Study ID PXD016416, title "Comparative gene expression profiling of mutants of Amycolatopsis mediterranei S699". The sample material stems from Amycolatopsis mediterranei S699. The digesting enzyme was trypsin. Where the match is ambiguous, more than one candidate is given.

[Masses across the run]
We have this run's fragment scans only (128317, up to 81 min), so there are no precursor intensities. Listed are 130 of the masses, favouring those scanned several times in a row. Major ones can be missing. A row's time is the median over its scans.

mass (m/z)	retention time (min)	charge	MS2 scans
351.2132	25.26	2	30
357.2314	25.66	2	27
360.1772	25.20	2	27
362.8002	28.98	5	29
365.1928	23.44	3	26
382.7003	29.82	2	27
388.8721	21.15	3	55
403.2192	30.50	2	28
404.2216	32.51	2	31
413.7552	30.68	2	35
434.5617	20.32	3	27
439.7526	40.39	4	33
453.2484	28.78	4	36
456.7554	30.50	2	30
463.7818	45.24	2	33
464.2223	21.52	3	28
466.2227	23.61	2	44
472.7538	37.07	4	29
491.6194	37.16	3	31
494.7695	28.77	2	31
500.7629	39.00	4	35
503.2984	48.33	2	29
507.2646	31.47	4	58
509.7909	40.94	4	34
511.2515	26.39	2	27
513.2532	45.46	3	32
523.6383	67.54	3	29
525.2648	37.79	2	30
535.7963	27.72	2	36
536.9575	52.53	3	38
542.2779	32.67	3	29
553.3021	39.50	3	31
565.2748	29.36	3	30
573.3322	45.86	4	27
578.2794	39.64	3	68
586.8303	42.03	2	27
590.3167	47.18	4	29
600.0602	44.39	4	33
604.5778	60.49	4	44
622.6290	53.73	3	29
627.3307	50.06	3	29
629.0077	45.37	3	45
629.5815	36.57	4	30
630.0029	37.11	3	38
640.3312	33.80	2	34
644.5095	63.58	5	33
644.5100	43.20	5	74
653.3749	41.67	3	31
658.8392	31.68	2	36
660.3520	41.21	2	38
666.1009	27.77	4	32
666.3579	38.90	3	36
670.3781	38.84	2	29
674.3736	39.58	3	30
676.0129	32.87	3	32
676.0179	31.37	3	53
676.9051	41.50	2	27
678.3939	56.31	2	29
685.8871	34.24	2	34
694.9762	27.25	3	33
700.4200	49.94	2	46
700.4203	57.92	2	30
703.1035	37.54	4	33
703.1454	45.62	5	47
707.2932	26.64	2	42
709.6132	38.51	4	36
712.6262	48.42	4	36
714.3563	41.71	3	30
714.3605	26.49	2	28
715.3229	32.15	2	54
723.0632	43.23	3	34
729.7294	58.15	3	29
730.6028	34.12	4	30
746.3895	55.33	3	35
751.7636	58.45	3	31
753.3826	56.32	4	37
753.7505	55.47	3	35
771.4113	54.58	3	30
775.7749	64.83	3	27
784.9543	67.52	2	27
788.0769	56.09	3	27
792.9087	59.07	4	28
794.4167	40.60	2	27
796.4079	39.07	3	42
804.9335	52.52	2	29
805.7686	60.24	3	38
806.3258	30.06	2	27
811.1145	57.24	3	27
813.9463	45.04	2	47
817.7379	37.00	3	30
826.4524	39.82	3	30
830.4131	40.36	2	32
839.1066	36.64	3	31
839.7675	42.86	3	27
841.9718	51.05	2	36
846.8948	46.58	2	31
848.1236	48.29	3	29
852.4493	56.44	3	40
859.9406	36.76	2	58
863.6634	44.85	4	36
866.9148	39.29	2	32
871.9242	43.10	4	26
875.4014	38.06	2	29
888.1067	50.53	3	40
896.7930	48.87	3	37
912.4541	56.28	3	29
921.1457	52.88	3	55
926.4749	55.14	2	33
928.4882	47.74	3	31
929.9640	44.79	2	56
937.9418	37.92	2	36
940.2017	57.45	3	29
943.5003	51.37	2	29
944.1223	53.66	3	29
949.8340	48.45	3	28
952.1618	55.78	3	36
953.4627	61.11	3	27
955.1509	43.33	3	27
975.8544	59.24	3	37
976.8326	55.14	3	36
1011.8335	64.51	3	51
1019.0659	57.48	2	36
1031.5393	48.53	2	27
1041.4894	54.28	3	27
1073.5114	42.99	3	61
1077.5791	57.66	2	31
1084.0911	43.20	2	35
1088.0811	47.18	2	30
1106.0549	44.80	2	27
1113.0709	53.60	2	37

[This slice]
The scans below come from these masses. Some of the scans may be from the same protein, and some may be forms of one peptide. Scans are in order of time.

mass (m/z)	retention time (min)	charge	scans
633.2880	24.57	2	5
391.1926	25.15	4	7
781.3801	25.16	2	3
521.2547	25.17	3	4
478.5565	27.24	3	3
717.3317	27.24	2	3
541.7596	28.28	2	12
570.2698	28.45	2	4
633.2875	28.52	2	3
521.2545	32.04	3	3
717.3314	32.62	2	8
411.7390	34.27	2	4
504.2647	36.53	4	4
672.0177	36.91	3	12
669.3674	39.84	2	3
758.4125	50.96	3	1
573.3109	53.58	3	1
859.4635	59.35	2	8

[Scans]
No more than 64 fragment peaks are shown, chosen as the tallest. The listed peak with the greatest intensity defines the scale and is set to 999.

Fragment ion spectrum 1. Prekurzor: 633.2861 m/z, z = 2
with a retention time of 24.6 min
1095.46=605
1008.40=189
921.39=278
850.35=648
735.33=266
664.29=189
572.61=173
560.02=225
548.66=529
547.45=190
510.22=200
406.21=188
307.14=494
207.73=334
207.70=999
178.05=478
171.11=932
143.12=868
Fragment assignments: 143.12 is a2, 171.11 is b2, 307.14 is y2, 406.21 is y3, 664.29 is y5, 735.33 is y6, 850.35 is y7, 921.39 is y8, 1095.46 is y10
Candidate peptides: {"VASSADAEEVC(cam)K": "99%"}
Protein: Triosephosphate isomerase (tpiA, A0A9R0U818)

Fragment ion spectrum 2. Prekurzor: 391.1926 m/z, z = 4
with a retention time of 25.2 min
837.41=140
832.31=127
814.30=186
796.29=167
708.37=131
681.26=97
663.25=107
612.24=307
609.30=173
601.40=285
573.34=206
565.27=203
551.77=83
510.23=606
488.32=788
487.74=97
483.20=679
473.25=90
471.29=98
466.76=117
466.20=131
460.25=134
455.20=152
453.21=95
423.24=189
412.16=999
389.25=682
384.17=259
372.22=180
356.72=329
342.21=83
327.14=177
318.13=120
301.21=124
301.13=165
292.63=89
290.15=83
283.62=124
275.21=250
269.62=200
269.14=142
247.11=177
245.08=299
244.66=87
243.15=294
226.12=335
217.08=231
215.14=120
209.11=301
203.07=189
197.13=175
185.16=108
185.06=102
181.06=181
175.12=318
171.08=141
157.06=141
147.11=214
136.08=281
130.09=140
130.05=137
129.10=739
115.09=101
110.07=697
Fragment assignments: 110.07 is imm. H, 129.10 is y1-H2O, 130.09 is y1-NH3, 136.08 is imm. Y, 147.11 is y1, 185.06 is internal SD-H2O, 203.07 is internal SD, 217.08 is internal ES, 243.15 is internal NK, 244.66 is y4++, 245.08 is internal DE, 275.21 is y2, 301.13 is internal YH, 301.21 is y5++, 342.21 is internal VNK, 356.72 is y6-H2O++, 372.22 is y3-NH3, 389.25 is y3, 412.16 is b3-H2O, 423.24 is y7++, 466.76 is y8++, 471.29 is y4-NH3, 483.20 is b4-H2O, 488.32 is y4, 601.40 is y5, 612.24 is b5-H2O, 814.30 is b7-H2O, 832.31 is b7
Candidate peptides: {"EYHAESDELVNKK": "99%"}
Protein: Triosephosphate isomerase (tpiA, A0A9R0U818)
Probably co-isolated: AAGHEVVGYDR, 3+, precursor 391.86. Ions: 175.12 is y1, 290.15 is y2, 453.21 is y3, 510.23 is y4, 565.27 is b6, 609.30 is y5, 708.37 is y6, 837.41 is y7

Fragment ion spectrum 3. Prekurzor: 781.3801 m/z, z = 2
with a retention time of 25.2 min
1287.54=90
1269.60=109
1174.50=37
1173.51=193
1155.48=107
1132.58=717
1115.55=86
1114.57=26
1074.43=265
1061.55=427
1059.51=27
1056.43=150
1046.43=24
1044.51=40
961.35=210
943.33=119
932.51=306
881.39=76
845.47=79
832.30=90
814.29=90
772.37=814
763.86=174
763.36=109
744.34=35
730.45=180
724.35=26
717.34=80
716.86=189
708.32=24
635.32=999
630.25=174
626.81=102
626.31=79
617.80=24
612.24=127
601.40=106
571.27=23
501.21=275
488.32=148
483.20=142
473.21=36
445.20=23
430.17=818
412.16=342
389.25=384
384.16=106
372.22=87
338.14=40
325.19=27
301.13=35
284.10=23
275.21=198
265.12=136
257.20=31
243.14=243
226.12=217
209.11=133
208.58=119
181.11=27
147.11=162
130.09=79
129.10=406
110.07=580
Same neutral mass as scan 2, at another charge and at about the same time. Shared peaks include scan 2's b7, y1, y2, y3, y4 and y5.
Fragment assignments: 110.07 is imm. H, 129.10 is y1-H2O, 130.09 is y1-NH3, 147.11 is y1, 243.14 is internal NK, 257.20 is y2-H2O, 265.12 is a2, 275.21 is y2, 301.13 is internal YH, 338.14 is internal HAE, 372.22 is y3-NH3, 389.25 is y3, 412.16 is b3-H2O, 430.17 is b3, 445.20 is internal SDEL, 473.21 is a4, 483.20 is b4-H2O, 488.32 is y4, 501.21 is b4, 601.40 is y5, 612.24 is b5-H2O, 626.31 is y11-H2O++, 626.81 is y11-NH3++, 630.25 is b5, 635.32 is y11++, 708.32 is b12++, 716.86 is y12++, 730.45 is y6, 772.37 is parent-H2O++, 814.29 is b7-H2O, 832.30 is b7, 845.47 is y7, 932.51 is y8, 943.33 is b8-H2O, 961.35 is b8, 1044.51 is y9-NH3, 1056.43 is b9-H2O, 1061.55 is y9, 1074.43 is b9, 1114.57 is y10-H2O, 1115.55 is y10-NH3, 1132.58 is y10, 1155.48 is b10-H2O, 1173.51 is b10, 1287.54 is b11
Candidate peptides: {"EYHAESDELVNKK": "99%"}
Protein: Triosephosphate isomerase (tpiA, A0A9R0U818)

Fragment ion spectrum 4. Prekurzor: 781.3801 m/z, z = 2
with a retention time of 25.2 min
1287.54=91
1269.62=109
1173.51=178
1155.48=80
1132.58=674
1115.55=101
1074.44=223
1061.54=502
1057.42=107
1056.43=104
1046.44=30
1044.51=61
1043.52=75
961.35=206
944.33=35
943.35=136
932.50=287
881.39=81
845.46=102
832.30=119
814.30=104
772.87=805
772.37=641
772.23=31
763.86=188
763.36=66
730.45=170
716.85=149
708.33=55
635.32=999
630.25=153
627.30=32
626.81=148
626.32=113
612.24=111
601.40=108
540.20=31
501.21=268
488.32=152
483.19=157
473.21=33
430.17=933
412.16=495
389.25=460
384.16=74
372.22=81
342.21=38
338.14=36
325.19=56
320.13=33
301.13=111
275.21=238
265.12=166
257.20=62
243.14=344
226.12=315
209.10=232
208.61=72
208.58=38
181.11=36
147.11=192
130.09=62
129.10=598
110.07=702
Same precursor as scan 3 and at about the same time. The peaks in common include that scan's y5, y6, y7, y8, y9, y10, y11++ and y12++.
Fragment assignments: 110.07 is imm. H, 129.10 is y1-H2O, 130.09 is y1-NH3, 147.11 is y1, 181.11 is internal HA-CO, 209.10 is internal HA, 243.14 is internal NK, 257.20 is y2-H2O, 265.12 is a2, 275.21 is y2, 301.13 is internal YH, 320.13 is internal HAE-H2O, 338.14 is internal HAE, 342.21 is internal VNK, 372.22 is y3-NH3, 389.25 is y3, 412.16 is b3-H2O, 430.17 is b3, 473.21 is a4, 483.19 is b4-H2O, 488.32 is y4, 501.21 is b4, 601.40 is y5, 612.24 is b5-H2O, 626.32 is y11-H2O++, 626.81 is y11-NH3++, 630.25 is b5, 635.32 is y11++, 708.33 is b12++, 716.85 is y12++, 730.45 is y6, 772.37 is parent-H2O++, 772.87 is parent-NH3++, 814.30 is b7-H2O, 832.30 is b7, 845.46 is y7, 932.50 is y8, 943.35 is b8-H2O, 961.35 is b8, 1043.52 is y9-H2O, 1044.51 is y9-NH3, 1046.44 is a9, 1056.43 is b9-H2O, 1061.54 is y9, 1074.44 is b9, 1115.55 is y10-NH3, 1132.58 is y10, 1173.51 is b10, 1287.54 is b11
Candidate peptides: {"EYHAESDELVNKK": "99%"}
Protein: Triosephosphate isomerase (tpiA, A0A9R0U818)

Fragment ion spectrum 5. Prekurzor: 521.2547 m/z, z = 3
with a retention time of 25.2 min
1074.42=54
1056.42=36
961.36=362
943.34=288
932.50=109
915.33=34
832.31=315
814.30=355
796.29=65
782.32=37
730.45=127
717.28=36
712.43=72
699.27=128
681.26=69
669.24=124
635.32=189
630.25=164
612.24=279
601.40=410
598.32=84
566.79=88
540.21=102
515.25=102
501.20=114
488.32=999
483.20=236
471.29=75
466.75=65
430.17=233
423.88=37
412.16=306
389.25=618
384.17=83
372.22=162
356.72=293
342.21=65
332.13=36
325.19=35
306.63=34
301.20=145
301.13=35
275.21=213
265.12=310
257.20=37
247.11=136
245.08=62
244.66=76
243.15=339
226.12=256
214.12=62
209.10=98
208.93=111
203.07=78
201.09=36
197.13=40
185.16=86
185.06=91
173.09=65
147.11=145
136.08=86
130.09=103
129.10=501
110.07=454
Same neutral mass as scan 2, at another charge and at about the same time. Shared peaks include that scan's y1, y2, y3, y4, y4++, y5, y5++ and y8++.
Fragment assignments: 110.07 is imm. H, 129.10 is y1-H2O, 130.09 is y1-NH3, 136.08 is imm. Y, 147.11 is y1, 173.09 is internal AE-CO, 185.06 is internal SD-H2O, 201.09 is internal AE, 203.07 is internal SD, 209.10 is internal HA, 214.12 is internal VN, 243.15 is internal NK, 244.66 is y4++, 245.08 is internal DE, 257.20 is y2-H2O, 265.12 is a2, 275.21 is y2, 301.13 is internal YH, 301.20 is y5++, 306.63 is b5-H2O++, 342.21 is internal VNK, 356.72 is y6-H2O++, 372.22 is y3-NH3, 389.25 is y3, 412.16 is b3-H2O, 423.88 is y11+++, 430.17 is b3, 466.75 is y8++, 471.29 is y4-NH3, 483.20 is b4-H2O, 488.32 is y4, 501.20 is b4, 515.25 is parent-H2O+++, 566.79 is y10++, 601.40 is y5, 612.24 is b5-H2O, 630.25 is b5, 635.32 is y11++, 699.27 is b6-H2O, 712.43 is y6-H2O, 717.28 is b6, 730.45 is y6, 814.30 is b7-H2O, 832.31 is b7, 932.50 is y8, 943.34 is b8-H2O, 961.36 is b8, 1056.42 is b9-H2O, 1074.42 is b9
Candidate peptides: {"EYHAESDELVNKK": "99%"}
Protein: Triosephosphate isomerase (tpiA, A0A9R0U818)

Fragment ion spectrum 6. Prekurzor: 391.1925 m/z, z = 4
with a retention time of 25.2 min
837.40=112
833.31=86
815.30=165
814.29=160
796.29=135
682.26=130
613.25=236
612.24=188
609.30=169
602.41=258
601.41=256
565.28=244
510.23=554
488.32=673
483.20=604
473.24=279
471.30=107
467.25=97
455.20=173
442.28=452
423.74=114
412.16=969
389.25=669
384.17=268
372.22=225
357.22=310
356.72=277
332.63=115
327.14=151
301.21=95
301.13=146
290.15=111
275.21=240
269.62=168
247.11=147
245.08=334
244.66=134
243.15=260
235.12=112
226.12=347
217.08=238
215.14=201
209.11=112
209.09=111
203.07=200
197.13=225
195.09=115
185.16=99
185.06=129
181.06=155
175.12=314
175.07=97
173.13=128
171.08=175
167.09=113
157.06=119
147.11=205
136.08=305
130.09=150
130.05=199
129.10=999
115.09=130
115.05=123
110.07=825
The same precursor as scan 2 and at about the same time. Shared peaks include scan 2's y1, y2, y3, y4, y4++, y5 and y5++.
Fragment assignments: 110.07 is imm. H, 129.10 is y1-H2O, 130.09 is y1-NH3, 136.08 is imm. Y, 147.11 is y1, 244.66 is y4++, 275.21 is y2, 301.21 is y5++, 356.72 is y6-H2O++, 372.22 is y3-NH3, 389.25 is y3, 412.16 is b3-H2O, 471.30 is y4-NH3, 483.20 is b4-H2O, 488.32 is y4, 601.41 is y5, 612.24 is b5-H2O, 814.29 is b7-H2O, 815.30 is b7-H2O isotope
Candidate peptides: {"EYHAESDELVNKK": "90%"}
Protein: Triosephosphate isomerase (tpiA, A0A9R0U818)

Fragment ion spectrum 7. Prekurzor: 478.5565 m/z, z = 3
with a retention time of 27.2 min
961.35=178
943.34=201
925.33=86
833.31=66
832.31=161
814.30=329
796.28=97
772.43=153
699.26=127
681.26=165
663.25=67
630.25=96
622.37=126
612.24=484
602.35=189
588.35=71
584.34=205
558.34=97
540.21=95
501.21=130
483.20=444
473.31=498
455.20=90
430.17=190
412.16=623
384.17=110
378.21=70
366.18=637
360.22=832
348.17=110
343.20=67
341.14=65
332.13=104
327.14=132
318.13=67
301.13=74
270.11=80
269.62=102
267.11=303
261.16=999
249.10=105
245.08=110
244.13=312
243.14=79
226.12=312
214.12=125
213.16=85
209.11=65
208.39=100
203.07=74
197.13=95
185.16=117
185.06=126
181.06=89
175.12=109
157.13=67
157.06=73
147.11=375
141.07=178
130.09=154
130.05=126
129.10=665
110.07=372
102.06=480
Compared with scan 6, this peptide measures about 128.09 Da lighter. Shared peaks include scan 6's y1. Shifted by that mass: scan 6's y3 to 261.16 (y2 here), y4 to 360.22 (y3 here), y5 to 473.31 (y4 here).
Fragment assignments: 102.06 is a1, 110.07 is imm. H, 129.10 is y1-H2O, 130.09 is y1-NH3, 147.11 is y1, 185.06 is internal SD-H2O, 185.16 is internal LV-CO, 203.07 is internal SD, 209.11 is internal HA, 213.16 is internal LV, 214.12 is internal VN, 244.13 is y2-NH3, 245.08 is internal DE, 261.16 is y2, 343.20 is y3-NH3, 360.22 is y3, 412.16 is b3-H2O, 430.17 is b3, 473.31 is y4, 483.20 is b4-H2O, 501.21 is b4, 584.34 is y5-H2O, 602.35 is y5, 612.24 is b5-H2O, 630.25 is b5, 814.30 is b7-H2O, 832.31 is b7, 943.34 is b8-H2O, 961.35 is b8
Candidate peptides: {"EYHAESDELVNK": "98%"}
Protein: Triosephosphate isomerase (tpiA, A0A9R0U818)

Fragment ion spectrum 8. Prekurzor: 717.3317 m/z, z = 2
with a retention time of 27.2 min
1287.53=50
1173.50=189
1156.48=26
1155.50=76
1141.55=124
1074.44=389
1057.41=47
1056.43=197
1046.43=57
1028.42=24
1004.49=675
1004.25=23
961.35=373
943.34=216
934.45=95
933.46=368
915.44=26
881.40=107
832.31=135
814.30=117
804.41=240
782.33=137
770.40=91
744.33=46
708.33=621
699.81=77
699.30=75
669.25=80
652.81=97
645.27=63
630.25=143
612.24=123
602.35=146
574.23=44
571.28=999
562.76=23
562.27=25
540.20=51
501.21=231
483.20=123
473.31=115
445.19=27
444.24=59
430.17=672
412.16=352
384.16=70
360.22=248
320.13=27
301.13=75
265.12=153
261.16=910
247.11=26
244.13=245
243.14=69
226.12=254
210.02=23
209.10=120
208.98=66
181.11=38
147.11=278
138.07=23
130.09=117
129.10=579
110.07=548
Same neutral mass as scan 7, in a different charge state and at about the same time. The peaks in common include scan 7's b5, b7, b8, y1, y2, y3, y4 and y5.
Fragment assignments: 110.07 is imm. H, 129.10 is y1-H2O, 130.09 is y1-NH3, 147.11 is y1, 181.11 is internal HA-CO, 209.10 is internal HA, 243.14 is y2-H2O, 244.13 is y2-NH3, 261.16 is y2, 265.12 is a2, 301.13 is internal YH, 360.22 is y3, 412.16 is b3-H2O, 430.17 is b3, 445.19 is internal SDEL, 473.31 is y4, 483.20 is b4-H2O, 501.21 is b4, 562.27 is y10-H2O++, 562.76 is y10-NH3++, 571.28 is y10++, 602.35 is y5, 612.24 is b5-H2O, 630.25 is b5, 652.81 is y11++, 708.33 is parent-H2O++, 804.41 is y7, 814.30 is b7-H2O, 832.31 is b7, 915.44 is y8-H2O, 933.46 is y8, 943.34 is b8-H2O, 961.35 is b8, 1004.49 is y9, 1046.43 is a9, 1056.43 is b9-H2O, 1074.44 is b9, 1141.55 is y10, 1155.50 is b10-H2O, 1173.50 is b10
Candidate peptides: {"EYHAESDELVNK": "99%"}
Protein: Triosephosphate isomerase (tpiA, A0A9R0U818)

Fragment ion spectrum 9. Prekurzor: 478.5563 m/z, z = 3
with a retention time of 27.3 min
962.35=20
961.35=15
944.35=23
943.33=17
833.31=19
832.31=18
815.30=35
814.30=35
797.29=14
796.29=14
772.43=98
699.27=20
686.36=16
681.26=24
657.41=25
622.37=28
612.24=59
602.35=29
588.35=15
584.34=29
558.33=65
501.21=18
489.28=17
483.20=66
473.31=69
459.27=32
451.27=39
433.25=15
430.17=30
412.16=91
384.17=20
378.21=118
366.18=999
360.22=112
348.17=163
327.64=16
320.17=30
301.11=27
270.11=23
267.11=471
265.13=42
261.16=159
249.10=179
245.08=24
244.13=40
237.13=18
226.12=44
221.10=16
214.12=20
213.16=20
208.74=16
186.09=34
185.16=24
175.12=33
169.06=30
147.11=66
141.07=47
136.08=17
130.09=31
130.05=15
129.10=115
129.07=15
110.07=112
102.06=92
The same precursor as scan 7 and at about the same time. Shared peaks include scan 7's b4, b7, b8, y1, y2, y3, y4 and y5.
Fragment assignments: 102.06 is a1, 110.07 is imm. H, 129.10 is y1-H2O, 130.09 is y1-NH3, 136.08 is imm. Y, 147.11 is y1, 244.13 is y2-NH3, 261.16 is y2, 360.22 is y3, 412.16 is b3-H2O, 430.17 is b3, 473.31 is y4, 483.20 is b4-H2O, 501.21 is b4, 584.34 is y5-H2O, 602.35 is y5, 612.24 is b5-H2O, 699.27 is b6-H2O, 814.30 is b7-H2O, 832.31 is b7, 833.31 is b7 isotope, 943.33 is b8-H2O, 961.35 is b8
Candidate peptides: {"EYHAESDELVNK": "85%", "EHYAESDELVNK": "15%"}
Two adjacent residues could be the other way round.
Protein: Triosephosphate isomerase (tpiA, A0A9R0U818)

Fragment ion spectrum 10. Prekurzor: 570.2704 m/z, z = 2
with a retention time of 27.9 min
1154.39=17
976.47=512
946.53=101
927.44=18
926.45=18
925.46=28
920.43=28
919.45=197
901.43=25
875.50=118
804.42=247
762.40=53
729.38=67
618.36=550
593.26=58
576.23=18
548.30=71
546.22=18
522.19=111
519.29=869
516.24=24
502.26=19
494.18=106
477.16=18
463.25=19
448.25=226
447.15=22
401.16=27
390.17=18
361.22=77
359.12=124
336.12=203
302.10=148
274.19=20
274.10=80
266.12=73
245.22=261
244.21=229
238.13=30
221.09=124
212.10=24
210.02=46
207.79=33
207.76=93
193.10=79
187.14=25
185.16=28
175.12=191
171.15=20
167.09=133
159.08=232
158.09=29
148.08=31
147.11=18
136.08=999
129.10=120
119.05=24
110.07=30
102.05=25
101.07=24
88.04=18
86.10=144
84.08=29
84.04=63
Fragment assignments: 88.04 is imm. D, 136.08 is imm. Y, 158.09 is y1-NH3, 159.08 is internal AS, 175.12 is y1, 193.10 is a2, 221.09 is b2, 274.10 is internal DE(cam)-CO, 274.19 is y2, 302.10 is internal DE(cam), 336.12 is b3, 359.12 is internal GDE(cam), 361.22 is y3, 448.25 is y4, 494.18 is a4, 502.26 is y5-NH3, 519.29 is y5, 522.19 is b4, 618.36 is y6, 804.42 is y7, 901.43 is y8-H2O, 919.45 is y8, 976.47 is y9
Candidate peptides: {"YGDE(cam)VASSVR": "90%"}
Protein: Triosephosphate isomerase (tpiA, A0A9R0U818)

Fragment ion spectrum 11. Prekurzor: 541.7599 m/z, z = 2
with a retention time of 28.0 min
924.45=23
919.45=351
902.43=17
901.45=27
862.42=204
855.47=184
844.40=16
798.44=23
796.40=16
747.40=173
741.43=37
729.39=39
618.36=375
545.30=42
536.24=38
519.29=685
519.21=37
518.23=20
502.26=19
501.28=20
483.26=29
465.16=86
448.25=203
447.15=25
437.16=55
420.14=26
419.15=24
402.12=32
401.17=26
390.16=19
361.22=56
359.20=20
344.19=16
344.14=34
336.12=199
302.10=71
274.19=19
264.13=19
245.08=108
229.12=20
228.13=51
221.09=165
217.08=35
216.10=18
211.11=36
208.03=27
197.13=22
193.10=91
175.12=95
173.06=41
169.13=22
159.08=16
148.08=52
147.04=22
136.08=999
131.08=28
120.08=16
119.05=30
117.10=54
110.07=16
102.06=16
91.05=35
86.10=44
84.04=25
Against scan 10, this peptide measures about 57.02 Da lighter. Shared peaks include that scan's b2, b3, y1, y2, y3, y4, y5 and y6. Shifted by that mass: that scan's b4 to 465.16, y7 to 747.40, y8 to 862.42, y9 to 919.45.
Fragment assignments: 84.04 is imm. E-H2O, 102.06 is imm. E, 131.08 is internal AS-CO, 136.08 is imm. Y, 159.08 is internal AS, 173.06 is internal GD, 175.12 is y1, 193.10 is a2, 211.11 is internal EV-H2O, 217.08 is internal DE-CO, 221.09 is b2, 229.12 is internal EV, 245.08 is internal DE, 274.19 is y2, 302.10 is internal GDE, 336.12 is b3, 344.14 is internal DEV, 344.19 is y3-NH3, 361.22 is y3, 401.17 is internal GDEV, 437.16 is a4, 447.15 is b4-H2O, 448.25 is y4, 465.16 is b4, 501.28 is y5-H2O, 502.26 is y5-NH3, 519.29 is y5, 618.36 is y6, 729.39 is y7-H2O, 747.40 is y7, 862.42 is y8, 919.45 is y9
Candidate peptides: {"YGDEVASSVR": "99%"}
Protein: Triosephosphate isomerase (tpiA, A0A9R0U818)

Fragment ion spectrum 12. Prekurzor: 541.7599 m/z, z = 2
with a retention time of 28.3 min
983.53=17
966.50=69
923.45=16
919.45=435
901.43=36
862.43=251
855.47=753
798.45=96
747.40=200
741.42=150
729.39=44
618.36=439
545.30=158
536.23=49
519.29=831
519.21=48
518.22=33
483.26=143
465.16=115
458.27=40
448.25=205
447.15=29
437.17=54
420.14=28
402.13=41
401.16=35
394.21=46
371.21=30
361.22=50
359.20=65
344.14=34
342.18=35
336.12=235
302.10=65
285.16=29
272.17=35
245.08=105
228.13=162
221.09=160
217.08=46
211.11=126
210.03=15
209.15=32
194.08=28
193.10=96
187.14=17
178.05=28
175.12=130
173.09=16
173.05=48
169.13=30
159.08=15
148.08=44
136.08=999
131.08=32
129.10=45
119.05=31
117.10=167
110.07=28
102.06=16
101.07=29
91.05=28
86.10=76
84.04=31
The same precursor as scan 11 and at about the same time. Recurring here: scan 11's y1, y3, y4, y5, y6, y7, y8 and y9.
Fragment assignments: 84.04 is imm. E-H2O, 102.06 is imm. E, 131.08 is internal AS-CO, 136.08 is imm. Y, 159.08 is internal AS, 173.05 is internal GD, 175.12 is y1, 193.10 is a2, 217.08 is internal DE-CO, 221.09 is b2, 245.08 is internal DE, 302.10 is internal GDE, 336.12 is b3, 344.14 is internal DEV, 361.22 is y3, 401.16 is internal GDEV, 437.17 is a4, 447.15 is b4-H2O, 448.25 is y4, 465.16 is b4, 519.29 is y5, 618.36 is y6, 729.39 is y7-H2O, 747.40 is y7, 862.43 is y8, 901.43 is y9-H2O, 919.45 is y9
Candidate peptides: {"YGDEVASSVR": "99%"}
Protein: Triosephosphate isomerase (tpiA, A0A9R0U818)

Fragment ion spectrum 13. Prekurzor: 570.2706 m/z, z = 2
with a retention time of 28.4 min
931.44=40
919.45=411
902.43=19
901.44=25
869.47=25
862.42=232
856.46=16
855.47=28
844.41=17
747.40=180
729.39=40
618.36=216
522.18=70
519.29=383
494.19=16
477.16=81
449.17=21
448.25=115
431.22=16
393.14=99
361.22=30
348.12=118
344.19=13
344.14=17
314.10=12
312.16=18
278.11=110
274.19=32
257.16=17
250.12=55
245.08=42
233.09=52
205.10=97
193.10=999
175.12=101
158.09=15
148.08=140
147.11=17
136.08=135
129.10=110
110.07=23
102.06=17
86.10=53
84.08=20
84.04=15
Same precursor as scan 10. A modification may sit on another residue here, which would move the fragments between the two sites. The peaks in common include scan 10's b4, y1, y2, y3, y4, y5 and y6.
Fragment assignments: 84.04 is imm. E-H2O, 102.06 is imm. E, 136.08 is imm. Y, 158.09 is y1-NH3, 175.12 is y1, 193.10 is a1, 245.08 is internal DE, 250.12 is a2, 257.16 is y2-NH3, 274.19 is y2, 278.11 is b2, 344.14 is internal DEV, 344.19 is y3-NH3, 361.22 is y3, 393.14 is b3, 431.22 is y4-NH3, 448.25 is y4, 519.29 is y5, 522.18 is b4, 618.36 is y6, 729.39 is y7-H2O, 747.40 is y7, 862.42 is y8, 901.44 is y9-H2O, 919.45 is y9
Candidate peptides: {"(cam)-YGDEVASSVR": "80%", "something else": "20%"}
Protein: Triosephosphate isomerase (tpiA, A0A9R0U818), if the peptide is right

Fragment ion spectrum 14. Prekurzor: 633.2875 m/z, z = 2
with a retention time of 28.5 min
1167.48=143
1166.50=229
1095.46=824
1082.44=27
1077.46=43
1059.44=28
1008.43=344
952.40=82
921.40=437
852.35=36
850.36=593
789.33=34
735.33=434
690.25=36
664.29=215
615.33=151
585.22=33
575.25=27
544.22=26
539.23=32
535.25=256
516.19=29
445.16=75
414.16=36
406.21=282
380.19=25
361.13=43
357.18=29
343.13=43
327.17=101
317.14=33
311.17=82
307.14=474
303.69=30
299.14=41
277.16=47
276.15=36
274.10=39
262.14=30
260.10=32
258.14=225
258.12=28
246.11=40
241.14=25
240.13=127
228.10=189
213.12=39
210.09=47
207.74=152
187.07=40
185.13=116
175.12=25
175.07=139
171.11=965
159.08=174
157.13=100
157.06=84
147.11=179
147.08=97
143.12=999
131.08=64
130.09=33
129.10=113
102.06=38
Same precursor as scan 1, but 4 min later. Shared peaks include that scan's b2, y2, y3, y5, y6, y7, y8 and y10.
Fragment assignments: 102.06 is imm. E, 129.10 is y1-H2O, 130.09 is y1-NH3, 131.08 is internal AS-CO, 143.12 is a2, 147.08 is internal SS-CO, 147.11 is y1, 157.06 is internal SS-H2O, 159.08 is internal AS, 171.11 is b2, 175.07 is internal SS, 187.07 is internal AD, 228.10 is internal ASS-H2O, 240.13 is b3-H2O, 246.11 is internal ASS, 258.14 is b3, 260.10 is internal VC(cam), 274.10 is internal SAD, 307.14 is y2, 317.14 is internal ASSA, 327.17 is b4-H2O, 361.13 is internal SSAD, 406.21 is y3, 445.16 is internal DAEE, 535.25 is y4, 539.23 is y10-H2O++, 664.29 is y5, 735.33 is y6, 850.36 is y7, 921.40 is y8, 1008.43 is y9, 1077.46 is y10-H2O, 1095.46 is y10, 1166.50 is y11
Candidate peptides: {"VASSADAEEVC(cam)K": "99%"}
Protein: Triosephosphate isomerase (tpiA, A0A9R0U818)

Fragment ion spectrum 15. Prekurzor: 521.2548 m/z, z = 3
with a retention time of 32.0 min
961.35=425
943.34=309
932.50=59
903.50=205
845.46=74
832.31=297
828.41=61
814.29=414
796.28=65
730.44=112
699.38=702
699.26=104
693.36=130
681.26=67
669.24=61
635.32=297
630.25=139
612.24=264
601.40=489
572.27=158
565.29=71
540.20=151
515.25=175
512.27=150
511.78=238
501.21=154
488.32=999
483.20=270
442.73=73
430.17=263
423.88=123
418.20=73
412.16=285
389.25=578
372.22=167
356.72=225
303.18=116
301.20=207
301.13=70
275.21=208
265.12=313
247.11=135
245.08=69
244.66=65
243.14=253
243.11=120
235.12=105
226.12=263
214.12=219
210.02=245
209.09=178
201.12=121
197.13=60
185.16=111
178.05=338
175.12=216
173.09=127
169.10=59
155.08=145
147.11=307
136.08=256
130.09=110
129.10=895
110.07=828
Same precursor as scan 5, but 7 min later. Shared peaks include that scan's y4, y4++, y5, y5++, y6, y8, y11++ and y11+++.
Fragment assignments: 110.07 is imm. H, 129.10 is y1-H2O, 130.09 is y1-NH3, 136.08 is imm. Y, 147.11 is y1, 214.12 is internal VN, 243.14 is internal NK, 244.66 is y4++, 245.08 is internal DE, 265.12 is a2, 275.21 is y2, 301.13 is internal YH, 301.20 is y5++, 356.72 is y6-H2O++, 372.22 is y3-NH3, 389.25 is y3, 412.16 is b3-H2O, 423.88 is y11+++, 430.17 is b3, 483.20 is b4-H2O, 488.32 is y4, 501.21 is b4, 515.25 is parent-H2O+++, 601.40 is y5, 612.24 is b5-H2O, 630.25 is b5, 635.32 is y11++, 699.26 is b6-H2O, 730.44 is y6, 814.29 is b7-H2O, 832.31 is b7, 932.50 is y8, 943.34 is b8-H2O, 961.35 is b8
Candidate peptides: {"EYHAESDELVNKK": "99%"}
Protein: Triosephosphate isomerase (tpiA, A0A9R0U818)

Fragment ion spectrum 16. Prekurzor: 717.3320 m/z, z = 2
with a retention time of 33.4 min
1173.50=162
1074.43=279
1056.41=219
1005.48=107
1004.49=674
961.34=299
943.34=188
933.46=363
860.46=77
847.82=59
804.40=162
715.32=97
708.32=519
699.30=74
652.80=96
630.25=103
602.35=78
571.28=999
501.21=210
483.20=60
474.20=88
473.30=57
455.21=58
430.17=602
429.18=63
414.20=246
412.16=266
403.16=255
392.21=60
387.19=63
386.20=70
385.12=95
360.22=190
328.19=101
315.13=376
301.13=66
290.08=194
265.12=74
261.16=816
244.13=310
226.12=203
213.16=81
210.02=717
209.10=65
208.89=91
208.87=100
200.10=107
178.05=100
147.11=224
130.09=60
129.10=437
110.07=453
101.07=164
Same precursor as scan 8, but 6 min later. The peaks in common include scan 8's y3, y4, y5, y7, y8, y9, y10++ and y11++.
Fragment assignments: 110.07 is imm. H, 129.10 is y1-H2O, 130.09 is y1-NH3, 147.11 is y1, 209.10 is internal HA, 213.16 is internal LV, 244.13 is y2-NH3, 261.16 is y2, 265.12 is a2, 301.13 is internal YH, 360.22 is y3, 412.16 is b3-H2O, 430.17 is b3, 473.30 is y4, 483.20 is b4-H2O, 501.21 is b4, 571.28 is y10++, 602.35 is y5, 630.25 is b5, 652.80 is y11++, 708.32 is parent-H2O++, 804.40 is y7, 933.46 is y8, 943.34 is b8-H2O, 961.34 is b8, 1004.49 is y9, 1056.41 is b9-H2O, 1074.43 is b9, 1173.50 is b10
Candidate peptides: {"EYHAESDELVNK": "99%"}
Protein: Triosephosphate isomerase (tpiA, A0A9R0U818)

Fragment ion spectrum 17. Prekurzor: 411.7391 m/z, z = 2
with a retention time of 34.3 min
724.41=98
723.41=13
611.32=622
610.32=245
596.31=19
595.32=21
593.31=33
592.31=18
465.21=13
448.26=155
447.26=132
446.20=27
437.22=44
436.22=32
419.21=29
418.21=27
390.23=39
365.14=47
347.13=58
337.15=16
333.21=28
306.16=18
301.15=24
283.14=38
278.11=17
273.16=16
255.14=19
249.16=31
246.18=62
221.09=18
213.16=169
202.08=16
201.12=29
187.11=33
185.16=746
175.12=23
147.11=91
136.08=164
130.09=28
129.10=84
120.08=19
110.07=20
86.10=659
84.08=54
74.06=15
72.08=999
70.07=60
Fragment assignments: 72.08 is imm. V, 84.08 is imm. K-NH3, 86.10 is imm. L/I, 129.10 is y1-H2O, 130.09 is y1-NH3, 136.08 is imm. Y, 147.11 is y1, 185.16 is a2, 187.11 is y4-NH3++, 202.08 is internal GGS, 213.16 is b2, 221.09 is internal YG, 246.18 is y2, 278.11 is internal YGG, 301.15 is internal GGSV, 333.21 is y3, 365.14 is internal YGGS, 390.23 is y4, 447.26 is y5, 592.31 is y6-H2O, 610.32 is y6
Candidate peptides: {"VLYGGSVK": "99%"}
Protein: Triosephosphate isomerase (tpiA, A0A9R0U818)

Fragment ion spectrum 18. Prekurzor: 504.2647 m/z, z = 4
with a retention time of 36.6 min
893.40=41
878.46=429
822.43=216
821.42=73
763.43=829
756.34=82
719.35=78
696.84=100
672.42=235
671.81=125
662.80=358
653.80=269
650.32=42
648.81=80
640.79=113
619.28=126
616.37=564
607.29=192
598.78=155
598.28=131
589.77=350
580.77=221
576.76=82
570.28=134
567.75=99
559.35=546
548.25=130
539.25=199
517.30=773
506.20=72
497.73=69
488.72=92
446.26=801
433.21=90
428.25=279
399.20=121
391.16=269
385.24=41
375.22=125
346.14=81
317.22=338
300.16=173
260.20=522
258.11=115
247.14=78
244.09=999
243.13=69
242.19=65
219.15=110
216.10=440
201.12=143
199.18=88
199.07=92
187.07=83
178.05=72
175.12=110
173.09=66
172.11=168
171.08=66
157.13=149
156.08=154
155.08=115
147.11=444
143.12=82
Fragment assignments: 147.11 is y1, 173.09 is a2, 242.19 is y2-H2O, 258.11 is b3, 260.20 is y2, 300.16 is internal IEG, 317.22 is y3, 428.25 is y4-H2O, 446.26 is y4, 497.73 is b9-H2O++, 506.20 is b5-H2O, 548.25 is b10-H2O++, 559.35 is y5, 598.78 is b11-H2O++, 619.28 is b6-H2O, 662.80 is b12-H2O++, 671.81 is b12++, 672.42 is y6, 719.35 is b13-H2O++, 756.34 is b7-H2O, 893.40 is b8-H2O
Candidate peptides: {"EAGEHIHHTTTQLIEGLK": "90%"}
Protein: Triosephosphate isomerase (tpiA, A0A9R0U818)

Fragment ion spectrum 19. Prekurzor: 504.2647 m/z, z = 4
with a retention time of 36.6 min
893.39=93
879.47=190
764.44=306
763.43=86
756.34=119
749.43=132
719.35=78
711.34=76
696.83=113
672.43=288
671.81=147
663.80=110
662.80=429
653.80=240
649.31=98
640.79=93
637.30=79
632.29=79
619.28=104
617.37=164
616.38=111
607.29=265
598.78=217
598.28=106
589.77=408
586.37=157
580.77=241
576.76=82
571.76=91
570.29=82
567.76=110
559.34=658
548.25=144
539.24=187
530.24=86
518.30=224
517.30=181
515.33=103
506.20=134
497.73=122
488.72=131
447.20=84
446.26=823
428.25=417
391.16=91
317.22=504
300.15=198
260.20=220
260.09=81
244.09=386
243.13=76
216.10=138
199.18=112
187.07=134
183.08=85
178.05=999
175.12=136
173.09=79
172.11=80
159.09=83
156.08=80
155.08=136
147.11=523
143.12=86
The same precursor as scan 18 and at about the same time. Shared peaks include that scan's b12++, y1, y2, y3, y4, y5 and y6.
Fragment assignments: 147.11 is y1, 173.09 is a2, 183.08 is b2-H2O, 187.07 is internal GE, 243.13 is internal IE, 260.20 is y2, 300.15 is internal IEG, 317.22 is y3, 428.25 is y4-H2O, 446.26 is y4, 447.20 is b8-H2O++, 497.73 is b9-H2O++, 506.20 is b5-H2O, 548.25 is b10-H2O++, 559.34 is y5, 598.78 is b11-H2O++, 619.28 is b6-H2O, 637.30 is b6, 662.80 is b12-H2O++, 671.81 is b12++, 672.43 is y6, 719.35 is b13-H2O++, 756.34 is b7-H2O
Candidate peptides: {"EAGEHIHHTTTQLIEGLK": "90%"}
Protein: Triosephosphate isomerase (tpiA, A0A9R0U818)

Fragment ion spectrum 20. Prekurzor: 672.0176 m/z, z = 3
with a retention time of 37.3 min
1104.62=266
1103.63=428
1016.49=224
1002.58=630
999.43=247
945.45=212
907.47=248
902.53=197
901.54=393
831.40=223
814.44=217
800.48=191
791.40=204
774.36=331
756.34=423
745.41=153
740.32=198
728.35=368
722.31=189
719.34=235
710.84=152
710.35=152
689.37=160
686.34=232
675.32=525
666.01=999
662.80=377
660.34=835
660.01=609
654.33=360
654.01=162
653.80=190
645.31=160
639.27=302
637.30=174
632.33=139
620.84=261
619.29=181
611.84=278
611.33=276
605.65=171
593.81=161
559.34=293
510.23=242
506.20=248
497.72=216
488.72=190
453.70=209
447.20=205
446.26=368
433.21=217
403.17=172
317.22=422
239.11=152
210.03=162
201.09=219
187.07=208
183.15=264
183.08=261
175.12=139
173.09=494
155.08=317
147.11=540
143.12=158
Same neutral mass as scan 18, in a different charge state. Shared peaks include that scan's y1, y3, y4 and y5.
Fragment assignments: 147.11 is y1, 173.09 is a2, 183.08 is b2-H2O, 187.07 is internal GE, 201.09 is b2, 239.11 is internal HT, 317.22 is y3, 446.26 is y4, 447.20 is b8-H2O++, 497.72 is b9-H2O++, 506.20 is b5-H2O, 559.34 is y5, 611.84 is y11-H2O++, 619.29 is b6-H2O, 620.84 is y11++, 637.30 is b6, 662.80 is b12-H2O++, 666.01 is parent-H2O+++, 689.37 is y12++, 719.34 is b13-H2O++, 728.35 is b13++, 756.34 is b7-H2O, 774.36 is b7, 800.48 is y7, 814.44 is y14++, 901.54 is y8, 907.47 is y16++, 1002.58 is y9, 1103.63 is y10
Candidate peptides: {"EAGEHIHHTTTQLIEGLK": "99%"}
Protein: Triosephosphate isomerase (tpiA, A0A9R0U818)

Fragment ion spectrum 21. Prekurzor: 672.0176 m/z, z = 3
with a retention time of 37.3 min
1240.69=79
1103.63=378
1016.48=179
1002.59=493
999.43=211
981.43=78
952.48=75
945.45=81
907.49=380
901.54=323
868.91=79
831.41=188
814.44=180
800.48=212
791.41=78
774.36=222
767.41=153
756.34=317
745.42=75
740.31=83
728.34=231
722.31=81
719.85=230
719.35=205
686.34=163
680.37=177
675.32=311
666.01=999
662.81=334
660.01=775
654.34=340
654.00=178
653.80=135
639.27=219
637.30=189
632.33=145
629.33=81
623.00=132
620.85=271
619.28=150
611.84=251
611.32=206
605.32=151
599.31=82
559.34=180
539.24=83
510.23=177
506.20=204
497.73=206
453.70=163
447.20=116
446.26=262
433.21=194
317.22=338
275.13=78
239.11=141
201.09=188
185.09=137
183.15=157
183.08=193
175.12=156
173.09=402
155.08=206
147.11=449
Same precursor as scan 20 and at about the same time. Recurring here: that scan's y5, y7, y8, y9, y10, y11++, y14++ and y16++.
Fragment assignments: 147.11 is y1, 173.09 is a2, 183.08 is b2-H2O, 201.09 is b2, 239.11 is internal HT, 275.13 is internal HH, 317.22 is y3, 446.26 is y4, 447.20 is b8-H2O++, 497.73 is b9-H2O++, 506.20 is b5-H2O, 559.34 is y5, 605.32 is y16+++, 611.84 is y11-H2O++, 619.28 is b6-H2O, 620.85 is y11++, 637.30 is b6, 662.81 is b12-H2O++, 666.01 is parent-H2O+++, 680.37 is y12-H2O++, 719.35 is b13-H2O++, 719.85 is b13-NH3++, 728.34 is b13++, 756.34 is b7-H2O, 774.36 is b7, 800.48 is y7, 814.44 is y14++, 868.91 is b16-H2O++, 901.54 is y8, 907.49 is y16++, 1002.59 is y9, 1103.63 is y10, 1240.69 is y11
Candidate peptides: {"EAGEHIHHTTTQLIEGLK": "99%"}
Protein: Triosephosphate isomerase (tpiA, A0A9R0U818)

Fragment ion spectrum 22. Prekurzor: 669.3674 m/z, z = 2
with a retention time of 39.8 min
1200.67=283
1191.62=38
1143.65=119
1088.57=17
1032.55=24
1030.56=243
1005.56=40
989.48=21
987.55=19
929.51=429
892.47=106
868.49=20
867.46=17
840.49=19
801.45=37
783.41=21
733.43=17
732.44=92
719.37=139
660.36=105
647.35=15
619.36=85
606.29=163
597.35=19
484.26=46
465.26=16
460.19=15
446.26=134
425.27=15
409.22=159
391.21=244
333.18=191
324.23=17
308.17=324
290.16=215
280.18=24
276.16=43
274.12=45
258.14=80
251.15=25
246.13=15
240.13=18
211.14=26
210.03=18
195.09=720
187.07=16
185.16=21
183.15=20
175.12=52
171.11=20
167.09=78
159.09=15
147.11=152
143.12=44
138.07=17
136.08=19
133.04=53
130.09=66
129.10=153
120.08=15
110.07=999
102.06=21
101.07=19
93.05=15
Fragment assignments: 102.06 is imm. E, 110.07 is imm. H, 129.10 is y1-H2O, 130.09 is y1-NH3, 133.04 is imm. C(cam), 143.12 is internal GI-CO, 147.11 is y1, 167.09 is a2, 171.11 is internal GI, 183.15 is internal PI-CO, 187.07 is internal GE, 195.09 is b2, 211.14 is internal PI, 246.13 is internal LC(cam)-CO, 258.14 is y2-H2O, 274.12 is internal LC(cam), 276.16 is y2, 280.18 is a3, 290.16 is b3-H2O, 308.17 is b3, 324.23 is internal PIL, 333.18 is y3, 391.21 is b4-H2O, 409.22 is b4, 425.27 is internal ITPI, 446.26 is y4, 460.19 is internal C(cam)IGE, 465.26 is y8++, 484.26 is internal PILC(cam), 597.35 is internal PILC(cam)I, 606.29 is y5, 619.36 is b6, 660.36 is parent-H2O++, 719.37 is y6, 732.44 is b7, 892.47 is b8, 929.51 is y8, 987.55 is b9-H2O, 1005.56 is b9, 1030.56 is y9, 1143.65 is y10, 1191.62 is b11, 1200.67 is y11
Candidate peptides: {"HGITPILC(cam)IGEK": "99%"}
Protein: Triosephosphate isomerase (tpiA, A0A9R0U818)

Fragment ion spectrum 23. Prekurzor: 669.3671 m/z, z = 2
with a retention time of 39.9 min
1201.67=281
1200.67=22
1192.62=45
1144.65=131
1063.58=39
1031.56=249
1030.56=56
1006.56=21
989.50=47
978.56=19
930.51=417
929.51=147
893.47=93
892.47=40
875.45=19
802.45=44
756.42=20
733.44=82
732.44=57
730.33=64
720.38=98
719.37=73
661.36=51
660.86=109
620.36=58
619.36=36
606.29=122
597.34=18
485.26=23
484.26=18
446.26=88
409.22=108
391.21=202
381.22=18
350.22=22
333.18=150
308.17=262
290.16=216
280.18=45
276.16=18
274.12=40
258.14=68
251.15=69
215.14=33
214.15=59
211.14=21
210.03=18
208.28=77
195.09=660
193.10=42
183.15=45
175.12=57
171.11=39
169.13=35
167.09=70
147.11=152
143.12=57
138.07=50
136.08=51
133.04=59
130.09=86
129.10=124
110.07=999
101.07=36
The same precursor as scan 22 and at about the same time. Recurring here: that scan's y2, y3, y4, y5, y6, y8, y9 and y11.
Fragment assignments: 110.07 is imm. H, 129.10 is y1-H2O, 130.09 is y1-NH3, 133.04 is imm. C(cam), 143.12 is internal GI-CO, 147.11 is y1, 167.09 is a2, 171.11 is internal GI, 183.15 is internal PI-CO, 195.09 is b2, 211.14 is internal PI, 215.14 is internal IT, 258.14 is y2-H2O, 274.12 is internal LC(cam), 276.16 is y2, 280.18 is a3, 290.16 is b3-H2O, 308.17 is b3, 333.18 is y3, 381.22 is a4, 391.21 is b4-H2O, 409.22 is b4, 446.26 is y4, 484.26 is internal PILC(cam), 597.34 is internal PILC(cam)I, 606.29 is y5, 619.36 is b6, 719.37 is y6, 732.44 is b7, 892.47 is b8, 929.51 is y8, 1030.56 is y9, 1200.67 is y11
Candidate peptides: {"HGITPILC(cam)IGEK": "99%"}
Protein: Triosephosphate isomerase (tpiA, A0A9R0U818)

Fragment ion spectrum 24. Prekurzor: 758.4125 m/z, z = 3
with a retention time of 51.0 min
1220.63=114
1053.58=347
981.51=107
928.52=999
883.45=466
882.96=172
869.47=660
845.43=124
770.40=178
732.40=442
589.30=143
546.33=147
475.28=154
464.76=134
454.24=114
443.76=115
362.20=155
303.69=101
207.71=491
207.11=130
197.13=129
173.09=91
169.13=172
Fragment assignments: 169.13 is internal PV-CO, 173.09 is a2, 197.13 is internal PV, 362.20 is y4, 454.24 is internal PVWA, 464.76 is y9++, 475.28 is y5, 546.33 is y6, 732.40 is y7, 770.40 is b7, 869.47 is b8, 928.52 is y9, 1053.58 is b10, 1220.63 is y11
Candidate peptides: {"AEQVKDVVIAYEPVWAIGTGK": "90%"}
Protein: Triosephosphate isomerase (tpiA, A0A9R0U818)

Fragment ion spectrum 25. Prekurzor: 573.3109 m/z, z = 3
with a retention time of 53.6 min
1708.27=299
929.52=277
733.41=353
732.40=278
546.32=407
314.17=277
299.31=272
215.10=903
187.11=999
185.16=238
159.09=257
Relative to scan 24, the neutral mass is about 555.30 Da lighter. Shared peaks include that scan's y6 and y7. Shifted by that mass: that scan's b8 to 314.17 (b3 here).
Fragment assignments: 159.09 is imm. W, 187.11 is a2, 215.10 is b2, 314.17 is b3, 546.32 is y6, 732.40 is y7
Candidate peptides: {"DVVIAYEPVWAIGTGK": "90%"}
Protein: Triosephosphate isomerase (tpiA, A0A9R0U818)

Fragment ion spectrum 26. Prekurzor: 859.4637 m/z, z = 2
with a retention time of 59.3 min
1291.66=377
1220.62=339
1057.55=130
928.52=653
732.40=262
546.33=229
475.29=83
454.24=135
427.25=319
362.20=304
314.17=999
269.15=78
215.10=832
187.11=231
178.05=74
The same neutral mass as scan 25, at another charge, but 6 min later. The peaks in common include scan 25's b2, b3, y6 and y7.
Fragment assignments: 187.11 is a2, 215.10 is b2, 314.17 is b3, 362.20 is y4, 427.25 is b4, 454.24 is internal PVWA, 475.29 is y5, 546.33 is y6, 732.40 is y7, 928.52 is y9, 1057.55 is y10, 1220.62 is y11, 1291.66 is y12
Candidate peptides: {"DVVIAYEPVWAIGTGK": "99%"}
Protein: Triosephosphate isomerase (tpiA, A0A9R0U818)

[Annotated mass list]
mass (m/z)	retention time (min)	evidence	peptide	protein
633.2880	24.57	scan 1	VASSADAEEVC(cam)K	tpiA
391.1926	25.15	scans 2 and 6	EYHAESDELVNKK	tpiA
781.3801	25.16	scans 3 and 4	EYHAESDELVNKK	tpiA
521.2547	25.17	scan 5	EYHAESDELVNKK	tpiA
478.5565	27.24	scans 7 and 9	EYHAESDELVNK	tpiA
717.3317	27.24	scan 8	EYHAESDELVNK	tpiA
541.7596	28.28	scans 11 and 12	YGDEVASSVR	tpiA
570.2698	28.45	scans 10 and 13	YGDE(cam)VASSVR	tpiA
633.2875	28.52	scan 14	VASSADAEEVC(cam)K	tpiA
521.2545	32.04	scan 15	EYHAESDELVNKK	tpiA
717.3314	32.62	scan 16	EYHAESDELVNK	tpiA
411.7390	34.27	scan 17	VLYGGSVK	tpiA
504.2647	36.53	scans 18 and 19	EAGEHIHHTTTQLIEGLK	tpiA
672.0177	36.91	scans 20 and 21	EAGEHIHHTTTQLIEGLK	tpiA
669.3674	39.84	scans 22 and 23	HGITPILC(cam)IGEK	tpiA
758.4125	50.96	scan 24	AEQVKDVVIAYEPVWAIGTGK	tpiA
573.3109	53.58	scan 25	DVVIAYEPVWAIGTGK	tpiA
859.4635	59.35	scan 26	DVVIAYEPVWAIGTGK	tpiA

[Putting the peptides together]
- Scans 1, 2, 3, 4, 5, 6, 7, 8, 9, 10, 11, 12, 14, 15, 16, 17, 18, 19, 20, 21, 22, 23, 24, 25 and 26: 9 peptides of Triosephosphate isomerase (tpiA, A0A9R0U818). These scans cover residues 105-117, 124-135, 140-157, 161-193 and 203-220 of its 261 residues. Scan 13 may belong here too.